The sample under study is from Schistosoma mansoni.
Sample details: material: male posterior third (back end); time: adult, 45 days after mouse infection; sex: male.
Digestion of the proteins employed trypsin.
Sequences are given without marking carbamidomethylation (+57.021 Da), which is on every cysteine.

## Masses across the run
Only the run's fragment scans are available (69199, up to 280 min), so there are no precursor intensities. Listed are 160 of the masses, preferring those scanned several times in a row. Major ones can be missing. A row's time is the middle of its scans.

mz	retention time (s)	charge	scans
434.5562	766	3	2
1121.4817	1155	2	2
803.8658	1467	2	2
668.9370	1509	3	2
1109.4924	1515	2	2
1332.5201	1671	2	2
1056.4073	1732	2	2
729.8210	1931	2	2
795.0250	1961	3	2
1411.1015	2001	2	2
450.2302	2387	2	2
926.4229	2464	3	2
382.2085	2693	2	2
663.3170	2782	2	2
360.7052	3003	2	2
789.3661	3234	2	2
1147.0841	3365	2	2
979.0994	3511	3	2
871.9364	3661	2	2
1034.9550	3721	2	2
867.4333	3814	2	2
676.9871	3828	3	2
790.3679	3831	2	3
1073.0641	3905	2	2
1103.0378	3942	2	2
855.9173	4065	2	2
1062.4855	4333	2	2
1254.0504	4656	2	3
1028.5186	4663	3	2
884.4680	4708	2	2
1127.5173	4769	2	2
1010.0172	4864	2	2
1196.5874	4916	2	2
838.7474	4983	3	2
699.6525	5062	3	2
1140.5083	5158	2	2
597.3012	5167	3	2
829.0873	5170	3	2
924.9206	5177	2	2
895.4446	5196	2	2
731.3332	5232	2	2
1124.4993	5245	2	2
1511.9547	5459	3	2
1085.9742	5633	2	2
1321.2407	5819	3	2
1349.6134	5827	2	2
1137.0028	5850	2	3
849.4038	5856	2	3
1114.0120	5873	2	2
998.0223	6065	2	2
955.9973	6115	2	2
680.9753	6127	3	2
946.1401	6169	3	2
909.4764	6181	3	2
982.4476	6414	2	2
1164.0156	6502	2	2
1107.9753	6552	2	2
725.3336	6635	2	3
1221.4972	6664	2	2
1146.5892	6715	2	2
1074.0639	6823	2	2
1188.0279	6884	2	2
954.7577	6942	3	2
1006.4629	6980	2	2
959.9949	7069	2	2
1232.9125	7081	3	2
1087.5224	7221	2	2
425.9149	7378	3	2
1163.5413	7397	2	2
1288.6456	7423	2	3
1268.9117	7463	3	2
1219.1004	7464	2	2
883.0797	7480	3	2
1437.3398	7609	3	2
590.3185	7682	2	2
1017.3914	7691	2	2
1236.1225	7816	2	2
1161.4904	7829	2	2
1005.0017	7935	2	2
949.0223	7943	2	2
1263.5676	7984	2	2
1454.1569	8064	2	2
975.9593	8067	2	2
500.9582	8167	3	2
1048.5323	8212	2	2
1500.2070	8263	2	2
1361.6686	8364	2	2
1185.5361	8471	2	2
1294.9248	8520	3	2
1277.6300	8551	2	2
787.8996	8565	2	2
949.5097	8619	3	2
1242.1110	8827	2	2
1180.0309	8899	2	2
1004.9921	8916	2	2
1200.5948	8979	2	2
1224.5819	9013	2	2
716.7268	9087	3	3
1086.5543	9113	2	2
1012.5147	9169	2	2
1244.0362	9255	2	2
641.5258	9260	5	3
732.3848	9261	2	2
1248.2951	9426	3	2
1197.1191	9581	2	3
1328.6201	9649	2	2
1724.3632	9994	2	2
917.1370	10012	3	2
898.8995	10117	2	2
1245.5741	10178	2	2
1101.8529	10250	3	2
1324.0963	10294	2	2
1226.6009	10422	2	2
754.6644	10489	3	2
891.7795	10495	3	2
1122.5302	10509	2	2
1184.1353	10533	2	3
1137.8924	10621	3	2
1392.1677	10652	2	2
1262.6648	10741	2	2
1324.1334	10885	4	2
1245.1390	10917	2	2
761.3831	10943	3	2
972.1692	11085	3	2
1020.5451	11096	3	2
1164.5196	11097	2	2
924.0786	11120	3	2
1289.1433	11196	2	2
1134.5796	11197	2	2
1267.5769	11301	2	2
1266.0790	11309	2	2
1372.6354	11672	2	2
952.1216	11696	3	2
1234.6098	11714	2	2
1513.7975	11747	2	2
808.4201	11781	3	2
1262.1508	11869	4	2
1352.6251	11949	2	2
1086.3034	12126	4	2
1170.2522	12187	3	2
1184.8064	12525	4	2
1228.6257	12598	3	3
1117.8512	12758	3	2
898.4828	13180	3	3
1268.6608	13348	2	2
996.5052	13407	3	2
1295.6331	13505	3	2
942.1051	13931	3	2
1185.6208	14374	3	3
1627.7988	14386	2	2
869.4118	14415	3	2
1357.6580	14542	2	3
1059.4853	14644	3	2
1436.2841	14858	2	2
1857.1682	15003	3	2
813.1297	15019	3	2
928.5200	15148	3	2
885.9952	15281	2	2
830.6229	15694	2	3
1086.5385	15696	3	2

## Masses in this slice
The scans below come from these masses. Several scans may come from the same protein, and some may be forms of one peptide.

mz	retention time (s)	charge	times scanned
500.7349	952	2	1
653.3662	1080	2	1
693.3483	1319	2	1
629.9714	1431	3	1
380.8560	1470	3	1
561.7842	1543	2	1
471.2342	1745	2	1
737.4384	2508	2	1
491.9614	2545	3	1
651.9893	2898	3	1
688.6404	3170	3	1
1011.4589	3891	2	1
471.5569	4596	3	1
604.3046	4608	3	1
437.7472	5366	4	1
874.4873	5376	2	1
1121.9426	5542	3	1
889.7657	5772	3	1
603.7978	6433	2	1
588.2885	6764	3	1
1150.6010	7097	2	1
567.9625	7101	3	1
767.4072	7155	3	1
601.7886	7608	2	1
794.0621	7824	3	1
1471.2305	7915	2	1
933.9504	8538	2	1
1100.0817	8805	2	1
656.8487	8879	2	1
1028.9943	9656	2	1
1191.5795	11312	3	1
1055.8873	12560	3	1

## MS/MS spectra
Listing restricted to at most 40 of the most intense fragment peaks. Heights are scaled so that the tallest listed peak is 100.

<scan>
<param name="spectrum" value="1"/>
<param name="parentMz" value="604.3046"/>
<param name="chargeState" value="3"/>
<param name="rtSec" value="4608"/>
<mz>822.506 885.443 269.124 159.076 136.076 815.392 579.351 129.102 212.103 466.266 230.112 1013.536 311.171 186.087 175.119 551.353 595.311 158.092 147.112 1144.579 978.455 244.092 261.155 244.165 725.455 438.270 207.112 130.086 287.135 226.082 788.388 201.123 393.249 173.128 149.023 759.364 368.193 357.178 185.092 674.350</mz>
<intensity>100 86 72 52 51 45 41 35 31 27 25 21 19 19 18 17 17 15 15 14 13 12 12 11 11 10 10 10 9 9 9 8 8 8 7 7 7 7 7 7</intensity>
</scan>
Top hit: QDLPNVMKPNEIQER (highly likely)
From: ADP-ribosylation factor 6 (A0A5K4FBK7)
Fragment assignments: 885.443 y7, 1013.536 y8, 311.171 internal-PNV, 175.119 y1, 158.092 y1-NH3, 1144.579 y9, 244.092 b2, 287.135 y2-NH3, 226.082 b2-H2O, 788.388 y6, 357.178 b3, 674.350 y5

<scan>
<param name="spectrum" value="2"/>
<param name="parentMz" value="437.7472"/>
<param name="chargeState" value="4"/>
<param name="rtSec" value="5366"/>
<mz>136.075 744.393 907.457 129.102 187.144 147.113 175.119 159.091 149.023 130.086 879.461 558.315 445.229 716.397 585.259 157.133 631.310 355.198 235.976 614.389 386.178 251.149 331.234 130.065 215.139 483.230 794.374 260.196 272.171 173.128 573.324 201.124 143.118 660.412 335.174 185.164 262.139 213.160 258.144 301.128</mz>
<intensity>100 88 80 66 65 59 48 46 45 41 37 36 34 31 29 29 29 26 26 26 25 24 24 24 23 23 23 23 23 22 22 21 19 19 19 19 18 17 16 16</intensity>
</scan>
Top hit: LHGHIWYVQPSVAIK (almost certain)
From: ADP-ribosylation factor 6 (A0A5K4FBK7)
Fragment assignments: 136.075 imm(Y), 744.393 b6, 907.457 b7, 129.102 y1-H2O, 147.113 y1, 159.091 imm(W), 130.086 y1-NH3, 879.461 a7, 558.315 b5, 445.229 b4, 716.397 a6, 355.198 internal-PSVA, 614.389 y6, 251.149 b2, 331.234 y3, 260.196 y2, 258.144 internal-SVA

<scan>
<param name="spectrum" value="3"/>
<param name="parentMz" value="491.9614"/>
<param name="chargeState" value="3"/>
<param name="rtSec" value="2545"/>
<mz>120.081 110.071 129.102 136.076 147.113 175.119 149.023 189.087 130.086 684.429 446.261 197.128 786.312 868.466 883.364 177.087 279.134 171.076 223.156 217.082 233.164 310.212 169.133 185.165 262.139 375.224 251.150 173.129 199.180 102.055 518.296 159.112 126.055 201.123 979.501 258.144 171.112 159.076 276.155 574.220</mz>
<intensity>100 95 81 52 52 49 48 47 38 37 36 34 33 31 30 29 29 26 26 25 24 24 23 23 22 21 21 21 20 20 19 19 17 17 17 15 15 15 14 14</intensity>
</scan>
Top hit: KKYPSSVPVIVEK (highly likely)
From: Putative gaba(A) receptor-associated protein (G4V6Z2)
Fragment assignments: 129.102 b2++, 136.076 imm(Y), 147.113 y1, 130.086 y1-NH3, 684.429 y6, 310.212 internal-PVI, 375.224 y3, 102.055 imm(E), 258.144 y2-H2O, 276.155 y2

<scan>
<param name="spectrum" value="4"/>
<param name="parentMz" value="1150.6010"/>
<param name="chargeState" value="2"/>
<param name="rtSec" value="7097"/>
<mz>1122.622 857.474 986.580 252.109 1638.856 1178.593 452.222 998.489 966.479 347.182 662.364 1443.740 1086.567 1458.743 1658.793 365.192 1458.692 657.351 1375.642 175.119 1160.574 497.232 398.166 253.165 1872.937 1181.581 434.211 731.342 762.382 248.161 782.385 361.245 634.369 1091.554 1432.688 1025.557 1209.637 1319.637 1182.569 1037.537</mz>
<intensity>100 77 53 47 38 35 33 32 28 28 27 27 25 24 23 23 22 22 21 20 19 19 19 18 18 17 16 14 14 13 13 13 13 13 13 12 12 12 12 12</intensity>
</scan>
Top hit: HNISPLPFGQSPPAPGENVLTK (highly likely)
From: Putative pdz and lim domain protein (G4VPH8)
Fragment assignments: 1122.622 y11, 857.474 y8, 252.109 b2, 1638.856 y16, 1178.593 b11, 452.222 b4, 347.182 b3-H2O, 662.364 b6, 1443.740 b14, 365.192 b3, 1160.574 b11-H2O, 497.232 internal-PGENV, 398.166 internal-PGEN, 434.211 b4-H2O, 762.382 b15-NH3++, 248.161 y2, 361.245 y3, 634.369 a6, 1091.554 b10, 1025.557 y10, 1209.637 y12

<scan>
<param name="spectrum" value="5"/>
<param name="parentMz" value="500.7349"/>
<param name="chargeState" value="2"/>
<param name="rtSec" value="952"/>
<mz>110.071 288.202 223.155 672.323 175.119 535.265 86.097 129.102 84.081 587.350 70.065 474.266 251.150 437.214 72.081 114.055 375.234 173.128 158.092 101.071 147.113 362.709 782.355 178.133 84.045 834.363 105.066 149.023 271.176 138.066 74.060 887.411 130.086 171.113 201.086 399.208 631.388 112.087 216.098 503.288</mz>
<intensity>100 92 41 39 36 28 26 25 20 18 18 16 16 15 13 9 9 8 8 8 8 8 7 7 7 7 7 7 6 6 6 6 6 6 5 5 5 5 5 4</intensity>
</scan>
Top hit: (+42.01)-ASQHCSIR (almost certain)
From: Putative pdz and lim domain protein (G4VPH8)
Fragment assignments: 110.071 imm(H), 288.202 y2, 672.323 y5, 175.119 y1, 535.265 y4, 86.097 imm(L/I), 114.055 b1, 375.234 y3, 158.092 y1-NH3, 101.071 imm(Q), 84.045 imm(Q-NH3), 271.176 y2-NH3, 887.411 y7, 201.086 b2, 112.087 imm(R-NH3), 216.098 internal-SQ

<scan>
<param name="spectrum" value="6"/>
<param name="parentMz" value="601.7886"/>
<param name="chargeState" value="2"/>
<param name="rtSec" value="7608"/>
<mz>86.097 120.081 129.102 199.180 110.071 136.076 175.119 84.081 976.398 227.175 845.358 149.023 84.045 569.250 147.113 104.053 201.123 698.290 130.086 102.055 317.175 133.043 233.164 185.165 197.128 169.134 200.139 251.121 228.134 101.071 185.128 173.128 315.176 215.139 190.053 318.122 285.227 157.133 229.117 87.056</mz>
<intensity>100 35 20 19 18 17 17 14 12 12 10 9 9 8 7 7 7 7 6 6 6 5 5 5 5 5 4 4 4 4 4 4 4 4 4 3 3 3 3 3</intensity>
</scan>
Top hit: LLMFESFCR (almost certain)
From: Eukaryotic translation initiation factor 3 subunit E (A0A3Q0KTK9)
Fragment assignments: 86.097 imm(L/I), 120.081 imm(F), 199.180 a2, 175.119 y1, 976.398 y7, 227.175 b2, 845.358 y6, 84.045 imm(E-H2O), 569.250 y4, 104.053 imm(M), 698.290 y5, 102.055 imm(E), 133.043 imm(C(cam)), 318.122 y2-NH3

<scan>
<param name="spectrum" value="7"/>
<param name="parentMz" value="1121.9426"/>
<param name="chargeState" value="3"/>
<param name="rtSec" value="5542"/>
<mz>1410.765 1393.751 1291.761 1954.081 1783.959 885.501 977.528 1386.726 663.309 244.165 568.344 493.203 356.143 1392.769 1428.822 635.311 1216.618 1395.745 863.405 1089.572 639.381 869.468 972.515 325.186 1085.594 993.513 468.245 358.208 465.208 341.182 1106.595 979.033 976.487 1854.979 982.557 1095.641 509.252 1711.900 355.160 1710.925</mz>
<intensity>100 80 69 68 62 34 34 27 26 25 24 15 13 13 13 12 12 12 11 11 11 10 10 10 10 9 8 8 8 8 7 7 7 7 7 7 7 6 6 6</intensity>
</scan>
Top hit: MLAYTTVLTTGLLWVN(+0.98)VMRLGVACTGPRIR (about even)
From: Cytochrome c oxidase assembly protein COX15-like protein (A0A5K4FC44), if the peptide is right
Fragment assignments: 663.309 b6-H2O, 1392.769 y25++, 993.513 y17++, 1106.595 y19++

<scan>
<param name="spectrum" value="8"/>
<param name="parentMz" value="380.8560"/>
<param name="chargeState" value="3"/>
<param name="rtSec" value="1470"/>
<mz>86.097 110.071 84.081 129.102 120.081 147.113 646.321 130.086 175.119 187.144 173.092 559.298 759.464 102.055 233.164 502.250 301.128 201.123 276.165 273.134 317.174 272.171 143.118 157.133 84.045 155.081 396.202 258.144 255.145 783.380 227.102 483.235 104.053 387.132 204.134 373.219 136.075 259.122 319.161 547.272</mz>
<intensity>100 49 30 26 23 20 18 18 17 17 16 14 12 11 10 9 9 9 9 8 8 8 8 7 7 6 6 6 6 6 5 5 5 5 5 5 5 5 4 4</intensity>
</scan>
Top hit: IPM(+15.99)HPECLK (highly likely)
From: Putative pdz and lim domain protein (G4VPH8)
Fragment assignments: 86.097 imm(L/I), 110.071 imm(H), 84.081 imm(K-NH3), 129.102 y1-H2O, 147.113 y1, 646.321 y5, 130.086 y1-NH3, 102.055 imm(E), 84.045 imm(E-H2O), 783.380 y6, 104.053 imm(M), 387.132 internal-PEC

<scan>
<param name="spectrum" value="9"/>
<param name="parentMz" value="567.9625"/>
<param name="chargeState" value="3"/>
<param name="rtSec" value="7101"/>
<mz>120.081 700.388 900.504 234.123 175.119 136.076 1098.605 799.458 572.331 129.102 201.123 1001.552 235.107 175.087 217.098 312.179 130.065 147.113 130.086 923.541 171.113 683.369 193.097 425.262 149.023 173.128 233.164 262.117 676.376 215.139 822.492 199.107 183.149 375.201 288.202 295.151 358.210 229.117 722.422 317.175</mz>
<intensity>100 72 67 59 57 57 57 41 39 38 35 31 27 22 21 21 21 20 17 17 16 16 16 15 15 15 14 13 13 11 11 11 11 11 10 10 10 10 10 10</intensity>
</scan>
Top hit: NFLDNPTTVQFIHR (almost certain)
From: Cytochrome c oxidase assembly protein COX15-like protein (A0A5K4FC44)
Fragment assignments: 120.081 imm(F), 700.388 y5, 900.504 y7, 234.123 a2, 175.119 y1, 1098.605 y9, 799.458 y6, 572.331 y4, 201.123 internal-TV, 1001.552 y8, 312.179 y2, 171.113 internal-PT-CO, 425.262 y3, 173.128 internal-TV-CO, 262.117 b2, 199.107 internal-PT, 375.201 b3, 295.151 y2-NH3, 229.117 internal-LD

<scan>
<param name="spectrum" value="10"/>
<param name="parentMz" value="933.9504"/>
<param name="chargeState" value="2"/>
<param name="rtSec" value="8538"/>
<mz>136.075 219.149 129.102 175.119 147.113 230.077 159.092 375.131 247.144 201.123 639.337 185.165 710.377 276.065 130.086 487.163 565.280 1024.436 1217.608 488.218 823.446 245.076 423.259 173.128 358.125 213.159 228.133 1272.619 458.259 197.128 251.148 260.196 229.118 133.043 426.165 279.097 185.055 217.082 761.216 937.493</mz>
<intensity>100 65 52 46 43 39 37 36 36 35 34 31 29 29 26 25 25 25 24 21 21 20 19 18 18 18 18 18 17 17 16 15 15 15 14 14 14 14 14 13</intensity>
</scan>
Top hit: VFYDAGNYNLASEYLK (almost certain)
From: Eukaryotic translation initiation factor 3 subunit E (A0A3Q0KTK9)
Fragment assignments: 136.075 imm(Y), 219.149 a2, 129.102 y1-H2O, 147.113 y1, 247.144 b2, 639.337 y5, 710.377 y6, 130.086 y1-NH3, 823.446 y7, 423.259 y3, 260.196 y2, 426.165 internal-FYD, 937.493 y8

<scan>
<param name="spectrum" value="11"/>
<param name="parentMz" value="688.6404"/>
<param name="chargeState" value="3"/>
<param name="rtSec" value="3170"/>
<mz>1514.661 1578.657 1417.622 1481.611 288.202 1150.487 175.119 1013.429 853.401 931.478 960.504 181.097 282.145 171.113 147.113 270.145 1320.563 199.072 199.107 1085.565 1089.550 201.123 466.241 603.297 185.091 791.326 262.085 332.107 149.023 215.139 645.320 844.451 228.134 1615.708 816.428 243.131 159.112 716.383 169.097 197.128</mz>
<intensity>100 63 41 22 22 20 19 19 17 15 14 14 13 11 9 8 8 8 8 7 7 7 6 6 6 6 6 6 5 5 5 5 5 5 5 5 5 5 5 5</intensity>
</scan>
Top hit: VSPTTPPSM(+15.99)HCGSCGGFIR (highly likely)
From: Putative pdz and lim domain protein (G4VPH8)
Fragment assignments: 1514.661 y14-CH4SO, 1578.657 y14, 1481.611 y13, 288.202 y2, 1150.487 y10, 175.119 y1, 1013.429 y9, 853.401 y8, 282.145 internal-PPS, 1320.563 y12-CH4SO, 1615.708 y15-CH4SO, 159.112 a2, 169.097 b2-H2O

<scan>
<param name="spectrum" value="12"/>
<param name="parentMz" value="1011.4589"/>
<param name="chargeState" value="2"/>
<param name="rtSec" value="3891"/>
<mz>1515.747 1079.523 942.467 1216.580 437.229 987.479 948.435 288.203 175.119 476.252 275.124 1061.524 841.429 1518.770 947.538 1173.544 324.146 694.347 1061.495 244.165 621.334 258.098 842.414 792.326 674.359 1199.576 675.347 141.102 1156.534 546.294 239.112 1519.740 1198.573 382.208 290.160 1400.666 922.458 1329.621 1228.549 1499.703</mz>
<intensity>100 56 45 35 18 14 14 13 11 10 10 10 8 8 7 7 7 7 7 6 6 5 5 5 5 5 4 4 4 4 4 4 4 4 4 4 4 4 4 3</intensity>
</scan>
Top hit: unidentified

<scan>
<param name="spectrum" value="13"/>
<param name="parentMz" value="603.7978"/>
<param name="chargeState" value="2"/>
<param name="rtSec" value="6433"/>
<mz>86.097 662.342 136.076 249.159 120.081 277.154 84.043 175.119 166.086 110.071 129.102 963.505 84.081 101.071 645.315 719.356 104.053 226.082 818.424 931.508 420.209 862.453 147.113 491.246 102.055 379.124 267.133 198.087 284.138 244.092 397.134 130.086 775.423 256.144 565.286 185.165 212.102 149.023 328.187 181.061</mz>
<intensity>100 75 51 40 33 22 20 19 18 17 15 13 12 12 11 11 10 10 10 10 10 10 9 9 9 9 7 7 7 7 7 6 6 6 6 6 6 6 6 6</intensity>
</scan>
Top hit: QDTSIPWGFR (almost certain)
From: Putative pdz and lim domain protein (G4VPH8)
Fragment assignments: 86.097 imm(L/I), 662.342 y5, 120.081 imm(F), 84.043 imm(Q-NH3), 175.119 y1, 963.505 y8, 101.071 a1, 645.315 y5-NH3, 226.082 b2-H2O, 862.453 y7, 284.138 internal-PW, 244.092 b2, 775.423 y6, 256.144 internal-PW-CO, 565.286 y4

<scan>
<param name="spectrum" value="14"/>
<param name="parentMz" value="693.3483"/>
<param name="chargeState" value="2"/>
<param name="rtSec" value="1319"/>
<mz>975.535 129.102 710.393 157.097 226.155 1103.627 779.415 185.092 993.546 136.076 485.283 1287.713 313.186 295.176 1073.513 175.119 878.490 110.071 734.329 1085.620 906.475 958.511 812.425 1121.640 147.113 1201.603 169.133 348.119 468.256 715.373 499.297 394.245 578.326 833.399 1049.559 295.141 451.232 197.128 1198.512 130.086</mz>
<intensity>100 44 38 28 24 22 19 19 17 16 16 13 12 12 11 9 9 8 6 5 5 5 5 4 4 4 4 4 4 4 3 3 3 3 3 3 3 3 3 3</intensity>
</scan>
Top hit: SPKPVS(+79.97)PQPVNR (almost certain)
From: Putative pdz and lim domain protein (G4VPH8)
Fragment assignments: 975.535 y9-H3PO4, 710.393 y6, 157.097 a2, 226.155 internal-PK, 1103.627 y10-H3PO4, 779.415 y7-H3PO4, 185.092 b2, 485.283 y4, 313.186 b3, 295.176 b3-H2O, 1073.513 y9, 175.119 y1, 878.490 y8-H3PO4, 1201.603 y10, 169.133 internal-PV-CO, 468.256 y4-NH3, 578.326 b6-H3PO4, 197.128 internal-PV

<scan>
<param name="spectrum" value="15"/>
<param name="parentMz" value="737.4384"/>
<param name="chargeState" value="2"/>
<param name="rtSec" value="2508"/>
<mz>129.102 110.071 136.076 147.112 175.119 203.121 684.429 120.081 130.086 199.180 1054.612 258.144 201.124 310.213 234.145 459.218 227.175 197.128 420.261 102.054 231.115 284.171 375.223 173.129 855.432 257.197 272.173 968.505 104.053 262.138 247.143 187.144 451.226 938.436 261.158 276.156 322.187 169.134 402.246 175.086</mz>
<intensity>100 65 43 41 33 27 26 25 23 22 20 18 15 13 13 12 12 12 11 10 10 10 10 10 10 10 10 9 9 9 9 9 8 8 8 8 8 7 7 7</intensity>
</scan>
Same neutral mass as scan 3, in a different charge state. The peaks in common include that scan's y1, y2, y3 and y6.
Top hit: KKYPSSVPVIVEK (almost certain)
From: Putative gaba(A) receptor-associated protein (G4V6Z2)
Fragment assignments: 129.102 y1-H2O, 136.076 imm(Y), 147.112 y1, 684.429 y6, 130.086 y1-NH3, 1054.612 y10, 258.144 y2-H2O, 310.213 internal-PVI, 420.261 b3, 102.054 imm(E), 375.223 y3, 257.197 b2, 276.156 y2, 402.246 b3-H2O

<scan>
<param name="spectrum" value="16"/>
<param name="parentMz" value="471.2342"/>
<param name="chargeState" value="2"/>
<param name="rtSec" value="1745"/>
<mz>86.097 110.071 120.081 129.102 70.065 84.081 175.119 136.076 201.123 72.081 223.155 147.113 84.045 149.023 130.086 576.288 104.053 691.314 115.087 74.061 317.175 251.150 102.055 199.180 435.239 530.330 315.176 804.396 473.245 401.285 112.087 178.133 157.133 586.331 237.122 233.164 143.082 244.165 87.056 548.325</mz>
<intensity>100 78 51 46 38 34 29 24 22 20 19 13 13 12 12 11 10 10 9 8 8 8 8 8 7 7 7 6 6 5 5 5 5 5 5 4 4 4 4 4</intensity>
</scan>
Top hit: HLDASWGR (almost certain)
From: Eukaryotic translation initiation factor 3 subunit E (A0A3Q0KTK9)
Fragment assignments: 86.097 imm(L/I), 110.071 imm(H), 175.119 y1, 223.155 a2, 576.288 y5, 691.314 y6, 251.150 b2, 804.396 y7, 112.087 imm(R-NH3)

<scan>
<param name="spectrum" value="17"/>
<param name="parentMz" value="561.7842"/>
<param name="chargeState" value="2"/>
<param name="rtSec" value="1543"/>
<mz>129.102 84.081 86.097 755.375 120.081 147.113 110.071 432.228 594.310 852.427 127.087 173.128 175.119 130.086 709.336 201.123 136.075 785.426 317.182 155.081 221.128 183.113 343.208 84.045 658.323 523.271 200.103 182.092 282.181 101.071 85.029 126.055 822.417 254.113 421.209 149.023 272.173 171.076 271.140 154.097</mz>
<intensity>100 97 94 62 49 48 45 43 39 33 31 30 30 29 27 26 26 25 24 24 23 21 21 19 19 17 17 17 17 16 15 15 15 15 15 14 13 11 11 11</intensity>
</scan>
Top hit: QAAPPPEPGMK (almost certain)
From: Putative pdz and lim domain protein (G4VPH8)
Fragment assignments: 129.102 y1-H2O, 84.081 imm(K-NH3), 755.375 y7, 147.113 y1, 432.228 y4, 852.427 y8, 130.086 y1-NH3, 84.045 imm(E-H2O), 658.323 y6, 200.103 b2, 182.092 b2-H2O, 101.071 a1, 254.113 b3-NH3, 421.209 internal-PPPE, 271.140 b3

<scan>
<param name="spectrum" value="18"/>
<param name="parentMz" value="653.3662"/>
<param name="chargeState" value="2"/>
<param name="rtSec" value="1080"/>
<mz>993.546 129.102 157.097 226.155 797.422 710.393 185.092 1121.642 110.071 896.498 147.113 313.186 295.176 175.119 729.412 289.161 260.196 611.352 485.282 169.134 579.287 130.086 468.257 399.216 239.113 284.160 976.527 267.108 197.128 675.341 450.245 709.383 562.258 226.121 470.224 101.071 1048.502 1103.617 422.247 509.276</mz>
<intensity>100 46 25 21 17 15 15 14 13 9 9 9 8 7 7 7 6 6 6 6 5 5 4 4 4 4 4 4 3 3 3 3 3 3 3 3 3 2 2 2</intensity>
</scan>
Relative to scan 14, the neutral mass is about 79.96 Da lighter. The peaks in common include that scan's b2, b3, y1, y4 and y6. Moved by the same mass: scan 14's y9 to 993.546, y10 to 1121.642.
Top hit: SPKPVSPQPVNR (almost certain)
From: Putative pdz and lim domain protein (G4VPH8)
Fragment assignments: 993.546 y9, 157.097 a2, 226.155 internal-PK, 797.422 y7, 710.393 y6, 185.092 b2, 1121.642 y10, 896.498 y8, 313.186 b3, 295.176 b3-H2O, 175.119 y1, 289.161 y2, 485.282 y4, 169.134 internal-PV-CO, 468.257 y4-NH3, 399.216 y7++, 284.160 internal-PVS, 976.527 y9-NH3, 197.128 internal-PV, 226.121 internal-PQ, 101.071 imm(Q)
Likely interfering peptide: AAGIHEPEKDIK (2+), giving 147.113 y1, 260.196 y2, 450.245 b5, 579.287 b6, 729.412 y6, 1048.502 b10

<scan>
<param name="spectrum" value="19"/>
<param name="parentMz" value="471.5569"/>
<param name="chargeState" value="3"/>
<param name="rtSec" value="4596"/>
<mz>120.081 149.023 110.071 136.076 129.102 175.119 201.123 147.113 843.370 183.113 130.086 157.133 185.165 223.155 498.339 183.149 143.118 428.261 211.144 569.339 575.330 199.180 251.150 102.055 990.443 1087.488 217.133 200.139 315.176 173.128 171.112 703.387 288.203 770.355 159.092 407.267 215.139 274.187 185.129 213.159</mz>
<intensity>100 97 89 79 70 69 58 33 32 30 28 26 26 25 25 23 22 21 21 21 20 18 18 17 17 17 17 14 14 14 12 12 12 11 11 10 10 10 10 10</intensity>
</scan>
Top hit: EVPPFSEEHWR (highly likely)
From: Cytochrome c oxidase assembly protein COX15-like protein (A0A5K4FC44)
Fragment assignments: 120.081 imm(F), 110.071 imm(H), 175.119 y1, 201.123 a2, 843.370 y6, 102.055 a1, 990.443 y7, 1087.488 y8, 159.092 imm(W)

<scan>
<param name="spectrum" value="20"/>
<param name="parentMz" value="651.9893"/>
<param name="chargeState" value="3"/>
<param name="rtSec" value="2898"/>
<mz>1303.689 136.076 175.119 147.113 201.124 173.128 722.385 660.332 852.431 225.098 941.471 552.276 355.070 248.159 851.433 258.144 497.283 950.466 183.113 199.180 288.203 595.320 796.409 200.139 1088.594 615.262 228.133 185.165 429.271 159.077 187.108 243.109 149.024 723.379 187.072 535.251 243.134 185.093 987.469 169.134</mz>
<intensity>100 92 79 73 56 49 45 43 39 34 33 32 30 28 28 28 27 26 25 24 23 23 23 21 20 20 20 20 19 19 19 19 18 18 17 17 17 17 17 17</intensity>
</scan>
Top hit: KISHSSYNSPMGLYNQK (highly likely)
From: Putative pdz and lim domain protein (G4VPH8)
Fragment assignments: 136.076 imm(Y), 147.113 y1, 722.385 y6, 552.276 y4, 258.144 y2-NH3, 950.466 y8, 535.251 y4-NH3, 987.469 b9-NH3

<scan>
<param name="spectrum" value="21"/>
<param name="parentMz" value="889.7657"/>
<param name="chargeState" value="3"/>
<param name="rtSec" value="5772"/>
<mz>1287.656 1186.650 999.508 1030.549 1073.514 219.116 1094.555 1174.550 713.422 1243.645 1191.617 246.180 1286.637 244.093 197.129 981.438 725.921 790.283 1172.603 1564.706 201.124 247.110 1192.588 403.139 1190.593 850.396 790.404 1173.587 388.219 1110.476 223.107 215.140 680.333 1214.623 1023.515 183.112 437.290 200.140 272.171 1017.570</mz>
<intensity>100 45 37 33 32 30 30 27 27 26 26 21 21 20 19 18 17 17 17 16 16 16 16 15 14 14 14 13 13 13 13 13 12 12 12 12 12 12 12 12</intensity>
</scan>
Top hit: DQLSHVDDAENSLAESDKPIAADVK (highly likely)
From: Trichohyalin (A0A5K4FGZ9)
Fragment assignments: 713.422 y7, 1243.645 y12, 246.180 y2, 244.093 b2, 981.438 b9, 1172.603 y11, 1110.476 b10, 680.333 b6

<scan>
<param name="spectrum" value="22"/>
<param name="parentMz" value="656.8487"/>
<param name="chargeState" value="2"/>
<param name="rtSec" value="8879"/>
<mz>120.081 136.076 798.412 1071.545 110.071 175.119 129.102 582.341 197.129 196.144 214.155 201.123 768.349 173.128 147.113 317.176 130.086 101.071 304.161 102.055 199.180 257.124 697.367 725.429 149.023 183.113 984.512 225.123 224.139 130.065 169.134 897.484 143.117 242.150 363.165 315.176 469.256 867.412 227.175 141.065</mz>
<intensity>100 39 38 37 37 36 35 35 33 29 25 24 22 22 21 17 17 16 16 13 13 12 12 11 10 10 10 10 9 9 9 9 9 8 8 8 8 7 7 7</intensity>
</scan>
Top hit: QLSSVTDLFFR (almost certain)
From: CSN8_PSD8_EIF3K domain-containing protein (G4VAX2)
Fragment assignments: 120.081 imm(F), 798.412 y6, 1071.545 y9, 175.119 y1, 582.341 y4, 214.155 a2, 201.123 internal-LS, 173.128 internal-LS-CO, 101.071 a1, 697.367 y5, 183.113 internal-LS-H2O, 984.512 y8, 225.123 b2-NH3, 224.139 b2-H2O, 897.484 y7, 242.150 b2, 469.256 y3

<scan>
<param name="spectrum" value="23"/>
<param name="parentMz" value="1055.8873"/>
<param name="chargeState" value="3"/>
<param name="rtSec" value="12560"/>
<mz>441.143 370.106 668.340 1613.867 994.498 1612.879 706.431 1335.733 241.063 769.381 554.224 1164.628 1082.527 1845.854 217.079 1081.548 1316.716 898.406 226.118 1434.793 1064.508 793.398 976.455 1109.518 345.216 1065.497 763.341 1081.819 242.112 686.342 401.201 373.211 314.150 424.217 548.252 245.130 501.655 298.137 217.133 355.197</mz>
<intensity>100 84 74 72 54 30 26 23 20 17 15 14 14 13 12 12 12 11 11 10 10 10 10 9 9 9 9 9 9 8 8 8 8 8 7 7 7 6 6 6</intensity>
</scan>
Top hit: no confident match

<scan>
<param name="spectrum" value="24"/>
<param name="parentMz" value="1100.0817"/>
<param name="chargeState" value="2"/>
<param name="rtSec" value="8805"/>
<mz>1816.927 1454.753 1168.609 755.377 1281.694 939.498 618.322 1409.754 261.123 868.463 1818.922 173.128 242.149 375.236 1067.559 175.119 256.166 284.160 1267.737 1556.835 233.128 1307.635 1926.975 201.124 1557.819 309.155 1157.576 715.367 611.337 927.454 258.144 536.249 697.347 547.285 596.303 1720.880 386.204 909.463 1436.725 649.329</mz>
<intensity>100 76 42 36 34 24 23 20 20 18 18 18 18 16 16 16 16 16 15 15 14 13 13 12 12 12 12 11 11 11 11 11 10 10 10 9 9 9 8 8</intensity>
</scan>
Top hit: LGSSVSTIPTVGFNVETVTYK (about even)
From: ADP-ribosylation factor 6 (A0A5K4FBK7), if the peptide is right
Fragment assignments: 1454.753 y13, 1157.576 y10, 611.337 y5, 258.144 b3, 1436.725 y13-H2O

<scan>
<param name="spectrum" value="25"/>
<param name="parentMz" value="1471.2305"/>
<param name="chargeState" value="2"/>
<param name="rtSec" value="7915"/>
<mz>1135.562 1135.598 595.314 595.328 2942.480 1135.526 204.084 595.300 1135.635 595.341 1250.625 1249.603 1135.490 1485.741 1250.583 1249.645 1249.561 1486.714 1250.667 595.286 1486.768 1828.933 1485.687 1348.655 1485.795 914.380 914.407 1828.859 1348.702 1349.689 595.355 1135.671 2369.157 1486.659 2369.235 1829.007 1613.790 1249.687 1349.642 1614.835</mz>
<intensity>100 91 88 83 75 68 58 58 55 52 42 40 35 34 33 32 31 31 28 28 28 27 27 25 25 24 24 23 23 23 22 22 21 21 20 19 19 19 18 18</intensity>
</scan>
Top hit: LEGGTDFGHSITIQHVNPGSIADYSGLR (highly likely)
From: Putative pdz and lim domain protein (G4VPH8)
Fragment assignments: 1135.562 y11, 595.314 y5, 1249.603 y12, 1485.741 y14, 914.407 b9, 1348.702 y13, 2369.235 y22, 1613.790 y15

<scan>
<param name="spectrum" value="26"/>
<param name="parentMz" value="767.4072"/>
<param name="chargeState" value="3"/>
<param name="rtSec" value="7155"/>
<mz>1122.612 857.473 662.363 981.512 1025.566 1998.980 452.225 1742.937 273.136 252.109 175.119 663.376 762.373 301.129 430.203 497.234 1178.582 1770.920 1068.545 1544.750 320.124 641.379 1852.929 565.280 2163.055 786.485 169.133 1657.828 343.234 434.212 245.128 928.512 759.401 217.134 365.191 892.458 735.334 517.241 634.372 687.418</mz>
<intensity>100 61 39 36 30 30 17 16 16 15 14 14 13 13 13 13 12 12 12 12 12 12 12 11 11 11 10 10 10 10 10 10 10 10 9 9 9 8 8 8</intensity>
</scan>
The same neutral mass as scan 4, at another charge. Recurring here: that scan's b2, b3, b4, b6, b11, y8, y10 and y11.
Top hit: HNISPLPFGQSPPAPGENVLTK (highly likely)
From: Putative pdz and lim domain protein (G4VPH8)
Fragment assignments: 1122.612 y11, 857.473 y8, 662.363 b6, 1025.566 y10, 452.225 b4, 252.109 b2, 762.373 b15-NH3++, 497.234 internal-PGENV, 1178.582 b11, 1068.545 b21-H2O++, 343.234 y3-H2O, 434.212 b4-H2O, 245.128 internal-PF, 928.512 y9, 759.401 b7, 217.134 internal-PF-CO, 365.191 b3, 517.241 internal-PFGQS

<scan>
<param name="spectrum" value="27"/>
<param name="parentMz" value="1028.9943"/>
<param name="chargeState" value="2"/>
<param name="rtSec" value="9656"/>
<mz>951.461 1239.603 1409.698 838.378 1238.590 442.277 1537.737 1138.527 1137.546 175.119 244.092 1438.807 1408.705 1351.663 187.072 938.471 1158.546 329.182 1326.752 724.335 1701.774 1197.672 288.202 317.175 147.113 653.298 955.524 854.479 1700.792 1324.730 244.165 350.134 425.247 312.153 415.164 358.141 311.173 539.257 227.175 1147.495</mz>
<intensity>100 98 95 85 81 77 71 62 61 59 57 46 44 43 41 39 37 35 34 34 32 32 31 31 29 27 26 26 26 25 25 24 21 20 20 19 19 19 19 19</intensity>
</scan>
Top hit: GEGLYEGLTWLNANYNSR (almost certain)
From: ADP-ribosylation factor 6 (A0A5K4FBK7)
Fragment assignments: 951.461 y8, 1239.603 y10 isotope, 838.378 y7, 1238.590 y10, 1537.737 y13, 1137.546 y9, 175.119 y1, 244.092 b3, 1408.705 y12, 1351.663 y11, 187.072 b2, 724.335 y6, 653.298 y5, 1700.792 y14, 350.134 internal-YEG, 539.257 y4
Likely interfering peptide: QVM(+15.99)GWIQQLTGQNIPLGR (2+), giving 442.277 y4, 854.479 y8, 955.524 y9, 1324.730 y12

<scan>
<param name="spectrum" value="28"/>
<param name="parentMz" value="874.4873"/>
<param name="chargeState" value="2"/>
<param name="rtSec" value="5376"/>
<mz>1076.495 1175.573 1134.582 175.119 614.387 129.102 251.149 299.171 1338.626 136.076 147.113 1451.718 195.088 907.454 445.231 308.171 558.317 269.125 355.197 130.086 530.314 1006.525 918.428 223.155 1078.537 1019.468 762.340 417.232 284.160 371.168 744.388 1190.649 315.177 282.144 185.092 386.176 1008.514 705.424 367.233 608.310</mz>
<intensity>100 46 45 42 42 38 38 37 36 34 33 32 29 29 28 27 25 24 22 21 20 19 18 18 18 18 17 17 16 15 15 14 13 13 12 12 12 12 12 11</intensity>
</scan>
The same neutral mass as scan 2, in a different charge state and at about the same time. The peaks in common include that scan's b2, b4, b5, b6, b7, y1 and y6.
Top hit: LHGHIWYVQPSVAIK (almost certain)
From: ADP-ribosylation factor 6 (A0A5K4FBK7)
Fragment assignments: 1134.582 b9, 614.387 y6, 129.102 y1-H2O, 251.149 b2, 136.076 imm(Y), 147.113 y1, 907.454 b7, 445.231 b4, 308.171 b3, 558.317 b5, 355.197 internal-PSVA, 130.086 y1-NH3, 1006.525 b8, 223.155 a2, 417.232 a4, 284.160 internal-PSV, 744.388 b6, 1190.649 y10

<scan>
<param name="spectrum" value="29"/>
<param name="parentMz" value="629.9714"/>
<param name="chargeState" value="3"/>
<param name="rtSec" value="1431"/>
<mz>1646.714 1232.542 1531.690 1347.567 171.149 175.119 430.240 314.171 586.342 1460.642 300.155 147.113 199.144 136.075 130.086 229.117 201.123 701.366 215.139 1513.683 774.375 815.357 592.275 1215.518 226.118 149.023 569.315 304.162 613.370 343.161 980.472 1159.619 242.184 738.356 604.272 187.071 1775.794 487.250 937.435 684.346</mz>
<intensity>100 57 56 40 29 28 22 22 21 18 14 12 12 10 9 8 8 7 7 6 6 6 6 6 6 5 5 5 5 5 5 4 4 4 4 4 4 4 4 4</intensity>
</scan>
Top hit: LKDAIDCQNEDRPASR (almost certain)
From: Eukaryotic translation initiation factor 3 subunit E (A0A3Q0KTK9)
Fragment assignments: 1646.714 y14, 1232.542 y10, 1531.690 y13, 1347.567 y11, 175.119 y1, 430.240 y4, 586.342 y5, 1460.642 y12, 300.155 internal-DAI, 229.117 internal-ID, 201.123 internal-ID-CO, 701.366 y6, 1513.683 y13-H2O, 592.275 y15+++, 1215.518 y10-NH3, 569.315 y5-NH3, 242.184 b2, 187.071 internal-DA, 684.346 y6-NH3

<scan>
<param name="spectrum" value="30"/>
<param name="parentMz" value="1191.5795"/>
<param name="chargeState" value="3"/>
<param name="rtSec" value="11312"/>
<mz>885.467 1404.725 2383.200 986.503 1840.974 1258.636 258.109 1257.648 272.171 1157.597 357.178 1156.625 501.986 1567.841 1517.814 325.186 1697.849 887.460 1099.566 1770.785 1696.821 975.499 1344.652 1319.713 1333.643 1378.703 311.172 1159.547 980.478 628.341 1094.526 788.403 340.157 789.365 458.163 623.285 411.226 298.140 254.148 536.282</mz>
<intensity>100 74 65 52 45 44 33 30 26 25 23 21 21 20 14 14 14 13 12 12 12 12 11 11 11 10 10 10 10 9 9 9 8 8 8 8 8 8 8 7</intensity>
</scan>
Top hit: ADAVCTFAYCDSLEKPVQLFTGITPGCIVSPR (highly likely)
From: Inosine triphosphate pyrophosphatase (A0A3Q0KGU1)
Fragment assignments: 885.467 y8, 1404.725 y13, 986.503 y9, 258.109 b3, 1257.648 y12, 272.171 y2, 357.178 b4, 1156.625 y11, 1517.814 y14, 325.186 internal-PVQ, 1344.652 b24++, 788.403 y7

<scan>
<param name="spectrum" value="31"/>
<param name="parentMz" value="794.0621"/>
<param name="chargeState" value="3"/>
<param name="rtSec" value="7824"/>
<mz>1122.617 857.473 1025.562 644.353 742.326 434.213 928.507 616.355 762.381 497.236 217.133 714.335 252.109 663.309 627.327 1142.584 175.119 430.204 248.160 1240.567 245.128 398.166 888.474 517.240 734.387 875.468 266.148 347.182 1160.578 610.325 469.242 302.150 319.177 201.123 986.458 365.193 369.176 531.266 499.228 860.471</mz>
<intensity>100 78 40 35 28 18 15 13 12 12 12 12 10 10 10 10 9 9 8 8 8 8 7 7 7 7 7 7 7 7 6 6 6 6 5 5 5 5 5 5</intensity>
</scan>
Against scan 26, the neutral mass is about 79.96 Da heavier. Shared peaks include scan 26's b2, b3, y8, y9, y10 and y11. Shifted by that mass: scan 26's b6 to 742.326.
Top hit: HNIS(+79.97)PLPFGQSPPAPGENVLTK (almost certain)
From: Putative pdz and lim domain protein (G4VPH8)
Fragment assignments: 1122.617 y11, 857.473 y8, 1025.562 y10, 644.353 b6-H3PO4, 742.326 b6, 434.213 b4-H3PO4, 928.507 y9, 497.236 internal-PGENV, 217.133 internal-PF-CO, 714.335 a6, 252.109 b2, 248.160 y2, 245.128 internal-PF, 398.166 internal-PGEN, 888.474 b8-H3PO4, 517.240 internal-PFGQS, 266.148 internal-PPA, 347.182 b3-H2O, 1160.578 b11-H3PO4, 302.150 internal-PFG, 986.458 b8, 365.193 b3, 531.266 b5-H3PO4

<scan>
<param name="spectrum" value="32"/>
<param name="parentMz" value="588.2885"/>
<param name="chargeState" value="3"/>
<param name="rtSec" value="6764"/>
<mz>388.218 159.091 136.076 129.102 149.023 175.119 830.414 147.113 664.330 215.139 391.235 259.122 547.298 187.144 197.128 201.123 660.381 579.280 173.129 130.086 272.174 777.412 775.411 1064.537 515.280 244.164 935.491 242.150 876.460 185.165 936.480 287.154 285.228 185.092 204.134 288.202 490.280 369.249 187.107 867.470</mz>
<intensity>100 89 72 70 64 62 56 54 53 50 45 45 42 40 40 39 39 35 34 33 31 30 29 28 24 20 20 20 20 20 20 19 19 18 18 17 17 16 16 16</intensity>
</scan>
Top hit: LTESGLSM(+15.99)VDWHPFK (about even)
From: Cytochrome c oxidase assembly protein COX15-like protein (A0A5K4FC44), if the peptide is right
Fragment assignments: 159.091 imm(W), 129.102 y1-H2O, 147.113 y1, 215.139 b2, 391.235 y3, 187.144 a2, 197.128 b2-H2O, 130.086 y1-NH3

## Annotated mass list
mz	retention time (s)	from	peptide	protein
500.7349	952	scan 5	(+42.01)-ASQHCSIR	Putative pdz and lim domain protein (G4VPH8)
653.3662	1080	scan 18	SPKPVSPQPVNR	Putative pdz and lim domain protein (G4VPH8)
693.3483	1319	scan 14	SPKPVS(+79.97)PQPVNR	Putative pdz and lim domain protein (G4VPH8)
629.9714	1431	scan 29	LKDAIDCQNEDRPASR	Eukaryotic translation initiation factor 3 subunit E (A0A3Q0KTK9)
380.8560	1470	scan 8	IPM(+15.99)HPECLK	Putative pdz and lim domain protein (G4VPH8)
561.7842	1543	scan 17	QAAPPPEPGMK	Putative pdz and lim domain protein (G4VPH8)
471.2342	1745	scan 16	HLDASWGR	Eukaryotic translation initiation factor 3 subunit E (A0A3Q0KTK9)
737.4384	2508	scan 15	KKYPSSVPVIVEK	Putative gaba(A) receptor-associated protein (G4V6Z2)
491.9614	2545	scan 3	KKYPSSVPVIVEK	Putative gaba(A) receptor-associated protein (G4V6Z2)
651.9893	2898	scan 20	KISHSSYNSPMGLYNQK	Putative pdz and lim domain protein (G4VPH8)
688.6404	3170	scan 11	VSPTTPPSM(+15.99)HCGSCGGFIR	Putative pdz and lim domain protein (G4VPH8)
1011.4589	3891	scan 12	no label	-
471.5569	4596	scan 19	EVPPFSEEHWR	Cytochrome c oxidase assembly protein COX15-like protein (A0A5K4FC44)
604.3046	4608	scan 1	QDLPNVMKPNEIQER	ADP-ribosylation factor 6 (A0A5K4FBK7)
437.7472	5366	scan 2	LHGHIWYVQPSVAIK	ADP-ribosylation factor 6 (A0A5K4FBK7)
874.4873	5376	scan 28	LHGHIWYVQPSVAIK	ADP-ribosylation factor 6 (A0A5K4FBK7)
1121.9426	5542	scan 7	MLAYTTVLTTGLLWVN(+0.98)VMRLGVACTGPRIR (only a guess)	Cytochrome c oxidase assembly protein COX15-like protein (A0A5K4FC44), if the peptide is right
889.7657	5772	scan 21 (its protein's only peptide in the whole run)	DQLSHVDDAENSLAESDKPIAADVK	Trichohyalin (A0A5K4FGZ9) (rests on one peptide)
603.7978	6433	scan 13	QDTSIPWGFR	Putative pdz and lim domain protein (G4VPH8)
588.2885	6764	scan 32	LTESGLSM(+15.99)VDWHPFK (uncertain)	Cytochrome c oxidase assembly protein COX15-like protein (A0A5K4FC44), if the peptide is right
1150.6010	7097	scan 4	HNISPLPFGQSPPAPGENVLTK	Putative pdz and lim domain protein (G4VPH8)
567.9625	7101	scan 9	NFLDNPTTVQFIHR	Cytochrome c oxidase assembly protein COX15-like protein (A0A5K4FC44)
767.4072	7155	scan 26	HNISPLPFGQSPPAPGENVLTK	Putative pdz and lim domain protein (G4VPH8)
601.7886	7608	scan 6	LLMFESFCR	Eukaryotic translation initiation factor 3 subunit E (A0A3Q0KTK9)
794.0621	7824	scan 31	HNIS(+79.97)PLPFGQSPPAPGENVLTK	Putative pdz and lim domain protein (G4VPH8)
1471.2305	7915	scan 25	LEGGTDFGHSITIQHVNPGSIADYSGLR	Putative pdz and lim domain protein (G4VPH8)
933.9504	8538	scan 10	VFYDAGNYNLASEYLK	Eukaryotic translation initiation factor 3 subunit E (A0A3Q0KTK9)
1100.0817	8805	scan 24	LGSSVSTIPTVGFNVETVTYK (uncertain)	ADP-ribosylation factor 6 (A0A5K4FBK7), if the peptide is right
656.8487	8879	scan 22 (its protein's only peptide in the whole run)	QLSSVTDLFFR	CSN8_PSD8_EIF3K domain-containing protein (G4VAX2) (rests on one peptide)
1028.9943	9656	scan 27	GEGLYEGLTWLNANYNSR	ADP-ribosylation factor 6 (A0A5K4FBK7)
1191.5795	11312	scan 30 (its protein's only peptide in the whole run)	ADAVCTFAYCDSLEKPVQLFTGITPGCIVSPR	Inosine triphosphate pyrophosphatase (A0A3Q0KGU1) (rests on one peptide)
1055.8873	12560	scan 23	no label	-

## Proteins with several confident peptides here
- Scans 1, 2, 27 and 28: 3 peptides of ADP-ribosylation factor 6 (A0A5K4FBK7). These scans cover residues 124-138 and 144-176 of its 176 residues. Scan 24 may belong here too.
- Scans 4, 5, 8, 11, 13, 14, 17, 18, 20, 25, 26 and 31: 9 peptides of Putative pdz and lim domain protein (G4VPH8). These scans cover residues 2-9, 13-50, 112-123, 171-192, 200-216, 241-259, 269-277 and 305-315 of its 321 residues.
- Scans 6, 10, 16 and 29: 4 peptides of Eukaryotic translation initiation factor 3 subunit E (A0A3Q0KTK9). These scans cover residues 136-151, 164-171, 191-206 and 341-349 of its 444 residues.
- Scans 9 and 19: 2 peptides of Cytochrome c oxidase assembly protein COX15-like protein (A0A5K4FC44). These scans cover residues 90-100 and 310-323 of its 409 residues. Scans 7 and 32 may belong here too.